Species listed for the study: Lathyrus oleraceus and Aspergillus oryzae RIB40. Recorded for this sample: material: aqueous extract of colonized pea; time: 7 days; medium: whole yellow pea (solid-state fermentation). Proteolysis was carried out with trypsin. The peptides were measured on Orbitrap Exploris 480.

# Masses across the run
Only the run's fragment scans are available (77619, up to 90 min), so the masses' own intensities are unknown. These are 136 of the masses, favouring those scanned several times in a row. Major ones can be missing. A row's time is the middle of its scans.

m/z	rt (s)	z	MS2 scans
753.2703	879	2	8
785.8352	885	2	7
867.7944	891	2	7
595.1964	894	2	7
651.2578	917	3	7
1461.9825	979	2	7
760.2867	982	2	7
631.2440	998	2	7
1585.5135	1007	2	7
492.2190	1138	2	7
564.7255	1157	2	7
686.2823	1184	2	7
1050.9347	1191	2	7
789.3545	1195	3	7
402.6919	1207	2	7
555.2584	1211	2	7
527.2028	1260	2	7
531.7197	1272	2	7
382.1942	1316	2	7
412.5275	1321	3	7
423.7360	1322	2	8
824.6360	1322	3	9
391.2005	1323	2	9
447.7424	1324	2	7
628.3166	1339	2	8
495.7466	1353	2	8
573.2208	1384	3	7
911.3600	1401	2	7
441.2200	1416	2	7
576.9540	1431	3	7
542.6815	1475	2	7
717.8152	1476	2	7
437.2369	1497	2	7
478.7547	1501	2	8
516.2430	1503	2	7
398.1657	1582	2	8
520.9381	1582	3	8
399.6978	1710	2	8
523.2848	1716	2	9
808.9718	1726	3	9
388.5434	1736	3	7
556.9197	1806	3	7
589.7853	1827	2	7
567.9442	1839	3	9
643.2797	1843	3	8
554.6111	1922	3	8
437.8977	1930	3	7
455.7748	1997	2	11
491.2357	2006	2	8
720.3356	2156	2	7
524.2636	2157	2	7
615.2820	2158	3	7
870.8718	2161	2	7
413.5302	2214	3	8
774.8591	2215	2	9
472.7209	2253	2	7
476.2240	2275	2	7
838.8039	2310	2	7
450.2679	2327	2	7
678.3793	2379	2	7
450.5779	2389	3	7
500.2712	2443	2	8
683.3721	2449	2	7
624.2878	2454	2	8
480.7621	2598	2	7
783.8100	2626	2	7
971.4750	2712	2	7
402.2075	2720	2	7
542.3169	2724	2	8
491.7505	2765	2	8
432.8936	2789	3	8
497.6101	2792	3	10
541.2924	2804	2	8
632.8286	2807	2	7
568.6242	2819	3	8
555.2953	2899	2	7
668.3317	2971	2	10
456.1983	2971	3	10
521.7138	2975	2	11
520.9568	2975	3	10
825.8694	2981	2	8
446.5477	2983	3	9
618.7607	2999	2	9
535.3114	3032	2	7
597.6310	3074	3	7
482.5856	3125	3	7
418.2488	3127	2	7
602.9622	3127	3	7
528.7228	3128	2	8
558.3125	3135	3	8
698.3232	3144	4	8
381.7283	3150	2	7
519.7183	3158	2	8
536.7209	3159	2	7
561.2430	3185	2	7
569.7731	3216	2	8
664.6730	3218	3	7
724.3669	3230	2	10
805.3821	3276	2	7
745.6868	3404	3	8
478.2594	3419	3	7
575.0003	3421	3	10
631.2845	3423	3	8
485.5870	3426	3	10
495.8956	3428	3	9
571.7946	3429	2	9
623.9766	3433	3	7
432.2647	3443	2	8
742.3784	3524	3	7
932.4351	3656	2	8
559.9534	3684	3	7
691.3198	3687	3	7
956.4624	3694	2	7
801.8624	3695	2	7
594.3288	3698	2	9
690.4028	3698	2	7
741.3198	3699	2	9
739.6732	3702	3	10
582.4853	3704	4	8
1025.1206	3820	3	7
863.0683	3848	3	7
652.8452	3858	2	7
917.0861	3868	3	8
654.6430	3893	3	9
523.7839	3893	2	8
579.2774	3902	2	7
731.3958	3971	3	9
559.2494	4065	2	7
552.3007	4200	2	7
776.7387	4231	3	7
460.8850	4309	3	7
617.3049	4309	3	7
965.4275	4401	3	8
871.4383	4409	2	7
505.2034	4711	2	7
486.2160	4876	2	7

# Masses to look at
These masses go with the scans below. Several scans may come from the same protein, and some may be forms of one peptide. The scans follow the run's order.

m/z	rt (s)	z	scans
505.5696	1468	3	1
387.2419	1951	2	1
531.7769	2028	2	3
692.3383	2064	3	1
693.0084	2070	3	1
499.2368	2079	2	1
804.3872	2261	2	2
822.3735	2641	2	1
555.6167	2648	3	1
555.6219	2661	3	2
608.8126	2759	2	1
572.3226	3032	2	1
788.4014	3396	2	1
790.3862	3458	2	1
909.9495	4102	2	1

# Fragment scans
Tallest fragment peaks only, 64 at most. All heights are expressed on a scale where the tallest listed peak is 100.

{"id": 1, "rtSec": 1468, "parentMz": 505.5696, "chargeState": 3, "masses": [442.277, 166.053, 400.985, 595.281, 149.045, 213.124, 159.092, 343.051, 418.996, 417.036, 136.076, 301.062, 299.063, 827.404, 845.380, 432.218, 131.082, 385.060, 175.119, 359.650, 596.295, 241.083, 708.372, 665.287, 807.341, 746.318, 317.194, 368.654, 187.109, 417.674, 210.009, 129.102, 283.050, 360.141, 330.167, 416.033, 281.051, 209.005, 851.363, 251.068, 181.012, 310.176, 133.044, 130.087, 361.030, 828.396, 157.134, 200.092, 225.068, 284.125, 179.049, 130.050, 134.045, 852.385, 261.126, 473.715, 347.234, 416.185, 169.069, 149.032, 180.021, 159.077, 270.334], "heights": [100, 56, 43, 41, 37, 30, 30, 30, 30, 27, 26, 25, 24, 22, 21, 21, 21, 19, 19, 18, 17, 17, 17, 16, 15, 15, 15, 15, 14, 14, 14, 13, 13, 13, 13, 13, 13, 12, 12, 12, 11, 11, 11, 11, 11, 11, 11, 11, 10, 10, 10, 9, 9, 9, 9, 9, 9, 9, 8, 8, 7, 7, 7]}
Peptide: PADHNNSAIYDAAR (prob. 0.99)
Protein: DNA, SC020 (AO090020000381, Q2U4D9)
Peak labels: y1 = 175.119; y3 = 317.194; y4 = 432.218; y5 = 595.281; y6 = 708.372; b3 = 284.125; b7++ = 368.654; b8 = 807.341; b7-H2O++ = 359.650; b7-NH3++ = 360.141; Y immonium = 136.076

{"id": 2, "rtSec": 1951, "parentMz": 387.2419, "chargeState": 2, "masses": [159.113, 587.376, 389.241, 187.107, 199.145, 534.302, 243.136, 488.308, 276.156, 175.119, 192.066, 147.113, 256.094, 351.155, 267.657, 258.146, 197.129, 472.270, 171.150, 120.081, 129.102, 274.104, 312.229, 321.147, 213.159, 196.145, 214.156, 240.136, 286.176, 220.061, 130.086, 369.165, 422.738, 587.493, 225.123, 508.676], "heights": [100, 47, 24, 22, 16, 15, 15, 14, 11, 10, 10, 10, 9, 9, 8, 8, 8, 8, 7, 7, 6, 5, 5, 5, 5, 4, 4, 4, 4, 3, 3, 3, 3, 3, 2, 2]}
Peptide: SVVVLEK (prob. 0.99)
Protein: DNA, SC020 (AO090020000381, Q2U4D9)
Peak labels: y1 = 147.113; y2 = 276.156; y3 = 389.241; y4 = 488.308; y5 = 587.376; b2 = 187.107; b3 = 286.176; y1-H2O = 129.102; y1-NH3 = 130.086; y2-H2O = 258.146; a2 = 159.113; VV-CO internal = 171.150; VV internal = 199.145; VL internal = 213.159; LE-H2O internal = 225.123; LE internal = 243.136; VVL internal = 312.229

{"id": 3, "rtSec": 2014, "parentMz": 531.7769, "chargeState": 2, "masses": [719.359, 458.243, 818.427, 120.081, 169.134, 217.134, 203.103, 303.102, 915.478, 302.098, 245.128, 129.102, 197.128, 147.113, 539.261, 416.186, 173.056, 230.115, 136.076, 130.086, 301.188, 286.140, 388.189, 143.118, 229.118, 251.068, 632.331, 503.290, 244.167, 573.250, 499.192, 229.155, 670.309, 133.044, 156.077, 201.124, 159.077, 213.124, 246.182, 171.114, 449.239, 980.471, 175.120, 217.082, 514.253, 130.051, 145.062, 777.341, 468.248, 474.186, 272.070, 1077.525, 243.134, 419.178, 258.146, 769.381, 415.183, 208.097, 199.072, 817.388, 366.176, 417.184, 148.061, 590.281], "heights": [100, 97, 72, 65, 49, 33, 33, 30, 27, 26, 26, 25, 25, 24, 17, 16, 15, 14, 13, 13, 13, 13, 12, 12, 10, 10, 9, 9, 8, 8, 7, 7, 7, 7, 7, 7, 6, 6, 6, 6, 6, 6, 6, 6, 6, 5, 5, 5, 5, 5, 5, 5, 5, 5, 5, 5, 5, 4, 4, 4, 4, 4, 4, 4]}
Peptide: FPVSEEQVK (prob. 0.99)
Protein: DNA, SC020 (AO090020000381, Q2U4D9)
Peak labels: y1 = 147.113; y2 = 246.182; y4 = 503.290; y5 = 632.331; y6 = 719.359; y7 = 818.427; y8 = 915.478; y8++ = 458.243; b2 = 245.128; b7 = 817.388; y1-H2O = 129.102; y1-NH3 = 130.086; y2-NH3 = 229.155; y8-H2O++ = 449.239; a2 = 217.134; PV-CO internal = 169.134; PV internal = 197.128; SE-H2O internal = 199.072; SE internal = 217.082; SEEQ internal = 474.186; PVSEEQ internal = 670.309; F immonium = 120.081

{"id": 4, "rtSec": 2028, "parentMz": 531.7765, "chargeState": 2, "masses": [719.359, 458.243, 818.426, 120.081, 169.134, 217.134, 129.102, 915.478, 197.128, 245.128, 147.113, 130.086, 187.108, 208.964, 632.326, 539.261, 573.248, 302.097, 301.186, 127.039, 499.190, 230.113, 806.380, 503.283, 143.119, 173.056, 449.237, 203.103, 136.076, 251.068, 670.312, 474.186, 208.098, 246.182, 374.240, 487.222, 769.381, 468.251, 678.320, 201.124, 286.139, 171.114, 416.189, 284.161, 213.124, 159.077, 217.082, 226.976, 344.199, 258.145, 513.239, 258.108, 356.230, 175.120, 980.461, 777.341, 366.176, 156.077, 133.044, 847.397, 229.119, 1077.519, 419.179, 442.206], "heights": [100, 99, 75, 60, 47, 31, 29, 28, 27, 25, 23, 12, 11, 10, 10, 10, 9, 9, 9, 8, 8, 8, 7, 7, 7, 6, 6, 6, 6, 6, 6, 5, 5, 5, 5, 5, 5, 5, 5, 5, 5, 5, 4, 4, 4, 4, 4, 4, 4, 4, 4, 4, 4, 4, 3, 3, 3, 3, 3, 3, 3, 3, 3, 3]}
Same precursor as scan 3 and at about the same time. Recurring here: scan 3's y1, y2, y4, y5, y6, y7, y8 and y8++.
Peptide: FPVSEEQVK (prob. 0.99)
Protein: DNA, SC020 (AO090020000381, Q2U4D9)
Peak labels: y1 = 147.113; y2 = 246.182; y3 = 374.240; y4 = 503.283; y5 = 632.326; y6 = 719.359; y7 = 818.426; y8 = 915.478; y8++ = 458.243; b2 = 245.128; b3 = 344.199; y1-H2O = 129.102; y1-NH3 = 130.086; y3-H2O = 356.230; y8-H2O++ = 449.237; a2 = 217.134; PV-CO internal = 169.134; VS internal = 187.108; PV internal = 197.128; SE internal = 217.082; EQ-CO internal = 230.113; EQ internal = 258.108; PVS internal = 284.161; SEEQ internal = 474.186; F immonium = 120.081

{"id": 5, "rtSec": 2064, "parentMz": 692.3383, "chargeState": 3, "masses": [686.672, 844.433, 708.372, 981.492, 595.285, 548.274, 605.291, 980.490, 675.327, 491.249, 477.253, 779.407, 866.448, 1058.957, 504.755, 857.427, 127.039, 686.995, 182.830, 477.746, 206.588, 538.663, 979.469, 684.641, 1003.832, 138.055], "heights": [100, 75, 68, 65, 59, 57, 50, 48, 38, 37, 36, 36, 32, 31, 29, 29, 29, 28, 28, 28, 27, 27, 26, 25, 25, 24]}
Compared with scan 1, the neutral mass is about 560.31 Da heavier. Recurring here: scan 1's y5 and y6. Moved by the same mass: that scan's b3 to 844.433 (b8 here).
Peptide: TGFVRPADHNNSAIYDAAR (prob. 0.90)
Protein: DNA, SC020 (AO090020000381, Q2U4D9)
Peak labels: y5 = 595.285; y6 = 708.372; y7 = 779.407; y8 = 866.448; y9 = 980.490; b8 = 844.433; b9 = 981.492; b9++ = 491.249; b10++ = 548.274; b11++ = 605.291; b13-H2O++ = 675.327; precursor-NH3+++ = 686.672

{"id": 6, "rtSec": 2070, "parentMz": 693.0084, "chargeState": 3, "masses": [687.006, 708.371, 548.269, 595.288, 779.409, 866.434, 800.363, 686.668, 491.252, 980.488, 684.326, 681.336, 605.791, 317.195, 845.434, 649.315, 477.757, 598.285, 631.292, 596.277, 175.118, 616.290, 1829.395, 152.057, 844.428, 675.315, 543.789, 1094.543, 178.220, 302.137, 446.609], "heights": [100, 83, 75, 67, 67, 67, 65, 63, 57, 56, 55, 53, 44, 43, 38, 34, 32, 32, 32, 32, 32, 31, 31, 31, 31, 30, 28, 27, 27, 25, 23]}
Peptide: TGFVRPADHNNSAIYDAAR isolated at M+2 (prob. 0.99)
Protein: DNA, SC020 (AO090020000381, Q2U4D9)
Peak labels: y1 = 175.118; y3 = 317.195; y5 = 595.288; y6 = 708.371; y7 = 779.409; y8 = 866.434; y9 = 980.488; y10 = 1094.543; y11++ = 616.290; b8 = 844.428; b9++ = 491.252; b10++ = 548.269; b13++ = 684.326; b11-H2O++ = 596.277; b13-H2O++ = 675.315; precursor-NH3+++ = 686.668; precursor-NH3+++ isotope = 687.006; b8 isotope = 845.434

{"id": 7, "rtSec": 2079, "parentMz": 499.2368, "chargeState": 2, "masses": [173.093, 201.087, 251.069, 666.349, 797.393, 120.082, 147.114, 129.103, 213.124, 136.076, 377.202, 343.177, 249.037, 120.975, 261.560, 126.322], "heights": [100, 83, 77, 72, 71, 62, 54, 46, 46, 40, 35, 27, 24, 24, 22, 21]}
Peptide: AEMAAFTEK (prob. 0.99)
Protein: DNA, SC020 (AO090020000381, Q2U4D9)
Peak labels: y1 = 147.114; y3 = 377.202; y6 = 666.349; y7 = 797.393; b2 = 201.087; y1-H2O = 129.103; a2 = 173.093; F immonium = 120.082

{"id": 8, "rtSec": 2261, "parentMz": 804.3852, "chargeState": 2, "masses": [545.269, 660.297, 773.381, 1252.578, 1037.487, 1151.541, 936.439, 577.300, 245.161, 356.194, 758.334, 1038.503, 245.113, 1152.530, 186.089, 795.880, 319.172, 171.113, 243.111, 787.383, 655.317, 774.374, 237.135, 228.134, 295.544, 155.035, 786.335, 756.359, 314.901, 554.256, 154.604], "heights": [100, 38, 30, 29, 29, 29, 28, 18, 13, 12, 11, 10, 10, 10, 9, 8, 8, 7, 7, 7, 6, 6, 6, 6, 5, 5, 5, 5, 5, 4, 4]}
Peptide: LGGQTNTYIDPESGR (prob. 0.99)
Protein: DNA, SC020 (AO090020000381, Q2U4D9)
Peak labels: y3 = 319.172; y5 = 545.269; y6 = 660.297; y7 = 773.381; y8 = 936.439; y9 = 1037.487; y10 = 1151.541; y11 = 1252.578; b2 = 171.113; b3 = 228.134; b4 = 356.194; y7-NH3 = 756.359; b6-NH3 = 554.256; b7-NH3 = 655.317; precursor-NH3++ = 795.880; GQ internal = 186.089; GGQ internal = 243.111

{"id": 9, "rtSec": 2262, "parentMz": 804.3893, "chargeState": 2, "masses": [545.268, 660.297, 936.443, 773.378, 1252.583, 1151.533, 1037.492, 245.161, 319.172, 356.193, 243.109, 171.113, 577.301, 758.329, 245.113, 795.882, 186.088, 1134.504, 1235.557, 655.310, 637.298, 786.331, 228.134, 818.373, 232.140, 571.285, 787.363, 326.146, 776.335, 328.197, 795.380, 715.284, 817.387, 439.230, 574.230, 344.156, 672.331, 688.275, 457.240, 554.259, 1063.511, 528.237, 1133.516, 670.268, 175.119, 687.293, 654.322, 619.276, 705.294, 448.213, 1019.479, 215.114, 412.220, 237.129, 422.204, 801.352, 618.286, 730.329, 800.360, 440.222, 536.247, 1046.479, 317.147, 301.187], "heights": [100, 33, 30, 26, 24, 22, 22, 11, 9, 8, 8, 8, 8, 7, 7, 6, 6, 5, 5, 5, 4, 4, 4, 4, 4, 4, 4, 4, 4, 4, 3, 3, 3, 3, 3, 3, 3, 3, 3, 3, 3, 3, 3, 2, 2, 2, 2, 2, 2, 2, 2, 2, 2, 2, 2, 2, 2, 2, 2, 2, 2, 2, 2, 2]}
Same precursor as scan 8 and at about the same time. Recurring here: scan 8's y3, y5, y6, y7, y8, y9, y10 and y11.
Peptide: LGGQTNTYIDPESGR (prob. 0.99)
Protein: DNA, SC020 (AO090020000381, Q2U4D9)
Peak labels: y1 = 175.119; y2 = 232.140; y3 = 319.172; y4 = 448.213; y5 = 545.268; y6 = 660.297; y7 = 773.378; y8 = 936.443; y9 = 1037.492; y10 = 1151.533; y11 = 1252.583; b2 = 171.113; b3 = 228.134; b4 = 356.193; b5 = 457.240; b6 = 571.285; b7 = 672.331; b10 = 1063.511; y2-NH3 = 215.114; y5-NH3 = 528.237; y9-H2O = 1019.479; y10-H2O = 1133.516; y10-NH3 = 1134.504; y11-NH3 = 1235.557; y11-NH3++ = 618.286; b5-H2O = 439.230; b6-NH3 = 554.259; b7-H2O = 654.322; b7-NH3 = 655.310; b8-H2O = 817.387; b8-NH3 = 818.373; b10-NH3 = 1046.479; a4 = 328.197; precursor-H2O++ = 795.380; GQ internal = 186.088; GGQ internal = 243.109; TNT internal = 317.147; QTN-H2O internal = 326.146; QTN internal = 344.156

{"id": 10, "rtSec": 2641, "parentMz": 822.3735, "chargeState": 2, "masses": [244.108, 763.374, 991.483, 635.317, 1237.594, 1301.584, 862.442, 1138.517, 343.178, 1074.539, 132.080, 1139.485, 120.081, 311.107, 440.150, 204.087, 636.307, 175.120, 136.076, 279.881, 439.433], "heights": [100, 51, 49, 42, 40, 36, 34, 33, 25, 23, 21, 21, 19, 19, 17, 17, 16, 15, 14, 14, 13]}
Peptide: GWVYM[+15.9949]EVQSGSQTR (prob. 0.99)
Protein: DNA, SC020 (AO090020000381, Q2U4D9)
Peak labels: y1 = 175.120; y6 = 635.317; y7 = 763.374; y8 = 862.442; y9 = 991.483; y10 = 1138.517; y11 = 1301.584; b2 = 244.108; b3 = 343.178; YM[+15.9949] internal = 311.107; YM[+15.9949]E internal = 440.150; Y immonium = 136.076

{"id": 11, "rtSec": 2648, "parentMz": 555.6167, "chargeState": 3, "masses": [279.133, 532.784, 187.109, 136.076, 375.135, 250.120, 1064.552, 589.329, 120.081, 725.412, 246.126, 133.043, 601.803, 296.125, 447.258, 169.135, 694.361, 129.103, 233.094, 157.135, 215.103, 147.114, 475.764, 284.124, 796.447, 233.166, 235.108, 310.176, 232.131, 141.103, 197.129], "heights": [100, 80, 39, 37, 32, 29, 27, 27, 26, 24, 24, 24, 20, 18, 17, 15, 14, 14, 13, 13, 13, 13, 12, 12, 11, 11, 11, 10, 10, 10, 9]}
Peptide: DVC[+57.0215]IIGGGPAGTHAAIR (prob. 0.90)
Protein: DNA, SC020 (AO090020000381, Q2U4D9)
Peak labels: y7 = 725.412; y8 = 796.447; y9++ = 447.258; y10++ = 475.764; y12 = 1064.552; y12++ = 532.784; y13++ = 589.329; b2 = 215.103; b3 = 375.135; a2 = 187.109; C(cam) immonium = 133.043

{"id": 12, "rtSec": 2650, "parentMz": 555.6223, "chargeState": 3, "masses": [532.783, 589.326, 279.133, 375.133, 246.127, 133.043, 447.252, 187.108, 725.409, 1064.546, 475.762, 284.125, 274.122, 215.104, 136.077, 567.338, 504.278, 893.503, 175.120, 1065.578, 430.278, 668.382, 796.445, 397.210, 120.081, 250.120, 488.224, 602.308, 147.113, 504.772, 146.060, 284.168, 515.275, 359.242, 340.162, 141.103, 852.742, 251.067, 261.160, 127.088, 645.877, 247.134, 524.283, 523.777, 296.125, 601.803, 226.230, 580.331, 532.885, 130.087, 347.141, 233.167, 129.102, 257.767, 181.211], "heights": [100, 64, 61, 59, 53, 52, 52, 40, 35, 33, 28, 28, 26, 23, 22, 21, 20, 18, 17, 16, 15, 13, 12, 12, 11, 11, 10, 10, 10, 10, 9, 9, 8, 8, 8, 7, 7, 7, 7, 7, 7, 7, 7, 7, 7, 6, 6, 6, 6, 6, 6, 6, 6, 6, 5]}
Same precursor as scan 11 and at about the same time. Recurring here: that scan's b3, y7, y8, y9++, y10++, y12, y12++ and y13++.
Peptide: DVC[+57.0215]IIGGGPAGTHAAIR (prob. 0.99)
Protein: DNA, SC020 (AO090020000381, Q2U4D9)
Peak labels: y1 = 175.120; y3 = 359.242; y4 = 430.278; y5 = 567.338; y5++ = 284.168; y6 = 668.382; y7 = 725.409; y8 = 796.445; y9 = 893.503; y9++ = 447.252; y10++ = 475.762; y11++ = 504.278; y12 = 1064.546; y12++ = 532.783; y13++ = 589.326; y14++ = 645.877; b2 = 215.104; b3 = 375.133; b4 = 488.224; y12-H2O++ = 523.777; y13-H2O++ = 580.331; a2 = 187.108; a3 = 347.141; C[+57.0215]I-CO internal = 246.127; C[+57.0215]I internal = 274.122; C(cam) immonium = 133.043; y12-H2O++ isotope = 524.283

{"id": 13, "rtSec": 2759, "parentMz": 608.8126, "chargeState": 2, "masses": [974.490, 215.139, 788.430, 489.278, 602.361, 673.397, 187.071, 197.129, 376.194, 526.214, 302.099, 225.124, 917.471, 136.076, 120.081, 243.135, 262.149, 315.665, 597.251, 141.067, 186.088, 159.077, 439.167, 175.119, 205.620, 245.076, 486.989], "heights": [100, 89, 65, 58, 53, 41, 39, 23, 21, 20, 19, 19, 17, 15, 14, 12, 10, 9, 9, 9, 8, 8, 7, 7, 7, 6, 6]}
Peptide: ELGEDALLNSR (prob. 0.99)
Protein: DNA, SC020 (AO090020000381, Q2U4D9)
Peak labels: y1 = 175.119; y2 = 262.149; y3 = 376.194; y4 = 489.278; y5 = 602.361; y6 = 673.397; y7 = 788.430; y8 = 917.471; y9 = 974.490; b2 = 243.135; b2-H2O = 225.124; b5-H2O = 526.214; b6-H2O = 597.251; a2 = 215.139; GE-CO internal = 159.077; GE internal = 187.071; ED internal = 245.076; GED internal = 302.099

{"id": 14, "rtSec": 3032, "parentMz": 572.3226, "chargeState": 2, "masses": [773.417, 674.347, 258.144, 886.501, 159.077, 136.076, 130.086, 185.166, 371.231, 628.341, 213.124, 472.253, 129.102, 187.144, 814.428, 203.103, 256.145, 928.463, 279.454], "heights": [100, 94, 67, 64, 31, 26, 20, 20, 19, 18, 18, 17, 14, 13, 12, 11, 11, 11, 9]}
Peptide: TGVIVGDDVLR (prob. 0.90)
Protein: Fructose-bisphosphate aldolase (fbaA, Q9HGY9)
Peak labels: y6 = 674.347; y7 = 773.417; y8 = 886.501; b2 = 159.077; b3 = 258.144; b4 = 371.231

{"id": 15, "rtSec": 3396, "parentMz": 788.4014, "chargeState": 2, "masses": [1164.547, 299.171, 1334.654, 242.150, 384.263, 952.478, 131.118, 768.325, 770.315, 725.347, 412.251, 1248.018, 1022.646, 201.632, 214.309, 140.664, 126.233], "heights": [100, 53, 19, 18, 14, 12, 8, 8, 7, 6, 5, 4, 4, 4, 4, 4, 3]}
Peptide: IQGIPDNIC[+57.0215]YINR (prob. 0.90)
Protein: DNA, SC020 (AO090020000381, Q2U4D9)
Peak labels: y5 = 725.347; y9 = 1164.547; y11 = 1334.654; b2 = 242.150; b3 = 299.171

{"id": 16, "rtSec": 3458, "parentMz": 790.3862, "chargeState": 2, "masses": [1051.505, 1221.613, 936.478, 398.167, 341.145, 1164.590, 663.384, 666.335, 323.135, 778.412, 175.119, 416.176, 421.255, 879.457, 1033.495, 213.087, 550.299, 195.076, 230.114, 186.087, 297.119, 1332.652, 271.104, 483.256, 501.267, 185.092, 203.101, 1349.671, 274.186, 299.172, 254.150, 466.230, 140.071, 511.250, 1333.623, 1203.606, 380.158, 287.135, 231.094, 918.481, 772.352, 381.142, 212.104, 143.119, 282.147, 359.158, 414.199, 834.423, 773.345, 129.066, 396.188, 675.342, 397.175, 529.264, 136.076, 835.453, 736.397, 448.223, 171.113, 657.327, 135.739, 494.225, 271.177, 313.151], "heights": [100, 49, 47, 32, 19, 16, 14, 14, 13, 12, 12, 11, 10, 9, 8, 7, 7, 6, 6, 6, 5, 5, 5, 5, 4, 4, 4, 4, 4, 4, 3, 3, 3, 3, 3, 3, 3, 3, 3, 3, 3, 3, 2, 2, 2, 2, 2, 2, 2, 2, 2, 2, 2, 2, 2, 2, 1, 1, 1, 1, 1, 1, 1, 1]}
Peptide: ETQGIDGTDLEFVR (prob. 0.99)
Protein: DNA, SC020 (AO090020000381, Q2U4D9)
Peak labels: y1 = 175.119; y2 = 274.186; y3 = 421.255; y4 = 550.299; y5 = 663.384; y6 = 778.412; y7 = 879.457; y8 = 936.478; y9 = 1051.505; y10 = 1164.590; y11 = 1221.613; y12 = 1349.671; y12++ = 675.342; b2 = 231.094; b3 = 359.158; b4 = 416.176; b5 = 529.264; y9-H2O = 1033.495; y11-H2O = 1203.606; y12-NH3 = 1332.652; y12-H2O++ = 666.335; b2-H2O = 213.087; b3-H2O = 341.145; b4-H2O = 398.167; b5-H2O = 511.250; a2 = 203.101; a5 = 501.267; GI-CO internal = 143.119; GI internal = 171.113; QG internal = 186.087; TQ-H2O internal = 212.104; TQ internal = 230.114; TQG internal = 287.135; QGI internal = 299.172; QGID internal = 414.199

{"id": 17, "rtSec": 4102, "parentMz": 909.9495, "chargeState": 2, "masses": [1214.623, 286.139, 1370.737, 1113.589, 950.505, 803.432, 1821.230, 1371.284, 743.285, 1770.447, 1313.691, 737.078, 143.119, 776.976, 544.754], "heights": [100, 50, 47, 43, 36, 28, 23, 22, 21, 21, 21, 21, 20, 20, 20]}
Peptide: AVDYGVTYFQNLSSVR (prob. 0.90)
Protein: DNA, SC020 (AO090020000381, Q2U4D9)
Peak labels: y7 = 803.432; y8 = 950.505; y9 = 1113.589; y10 = 1214.623; y11 = 1313.691; b3 = 286.139; a2 = 143.119

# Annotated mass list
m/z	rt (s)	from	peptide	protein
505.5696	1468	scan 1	PADHNNSAIYDAAR	DNA, SC020 (Q2U4D9)
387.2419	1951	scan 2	SVVVLEK	DNA, SC020 (Q2U4D9)
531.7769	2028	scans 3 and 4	FPVSEEQVK	DNA, SC020 (Q2U4D9)
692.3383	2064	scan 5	TGFVRPADHNNSAIYDAAR	DNA, SC020 (Q2U4D9)
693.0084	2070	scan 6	TGFVRPADHNNSAIYDAAR isolated at M+2	DNA, SC020 (Q2U4D9)
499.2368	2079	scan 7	AEMAAFTEK	DNA, SC020 (Q2U4D9)
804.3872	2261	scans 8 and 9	LGGQTNTYIDPESGR	DNA, SC020 (Q2U4D9)
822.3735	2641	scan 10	GWVYM[+15.9949]EVQSGSQTR	DNA, SC020 (Q2U4D9)
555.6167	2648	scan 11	DVC[+57.0215]IIGGGPAGTHAAIR	DNA, SC020 (Q2U4D9)
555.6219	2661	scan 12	DVC[+57.0215]IIGGGPAGTHAAIR	DNA, SC020 (Q2U4D9)
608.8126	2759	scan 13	ELGEDALLNSR	DNA, SC020 (Q2U4D9)
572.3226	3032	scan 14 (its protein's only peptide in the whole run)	TGVIVGDDVLR	fbaA (rests on one peptide)
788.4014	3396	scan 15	IQGIPDNIC[+57.0215]YINR	DNA, SC020 (Q2U4D9)
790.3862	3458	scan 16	ETQGIDGTDLEFVR	DNA, SC020 (Q2U4D9)
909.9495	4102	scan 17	AVDYGVTYFQNLSSVR	DNA, SC020 (Q2U4D9)

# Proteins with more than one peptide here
- Scans 1, 2, 3, 4, 5, 6, 7, 8, 9, 10, 11, 12, 13, 15, 16 and 17: 12 peptides of DNA, SC020 (AO090020000381, Q2U4D9). These scans cover residues 45-61, 68-74, 78-108, 144-152, 229-247, 249-259, 270-283, 329-341, 375-383 and 395-408 of its 473 residues.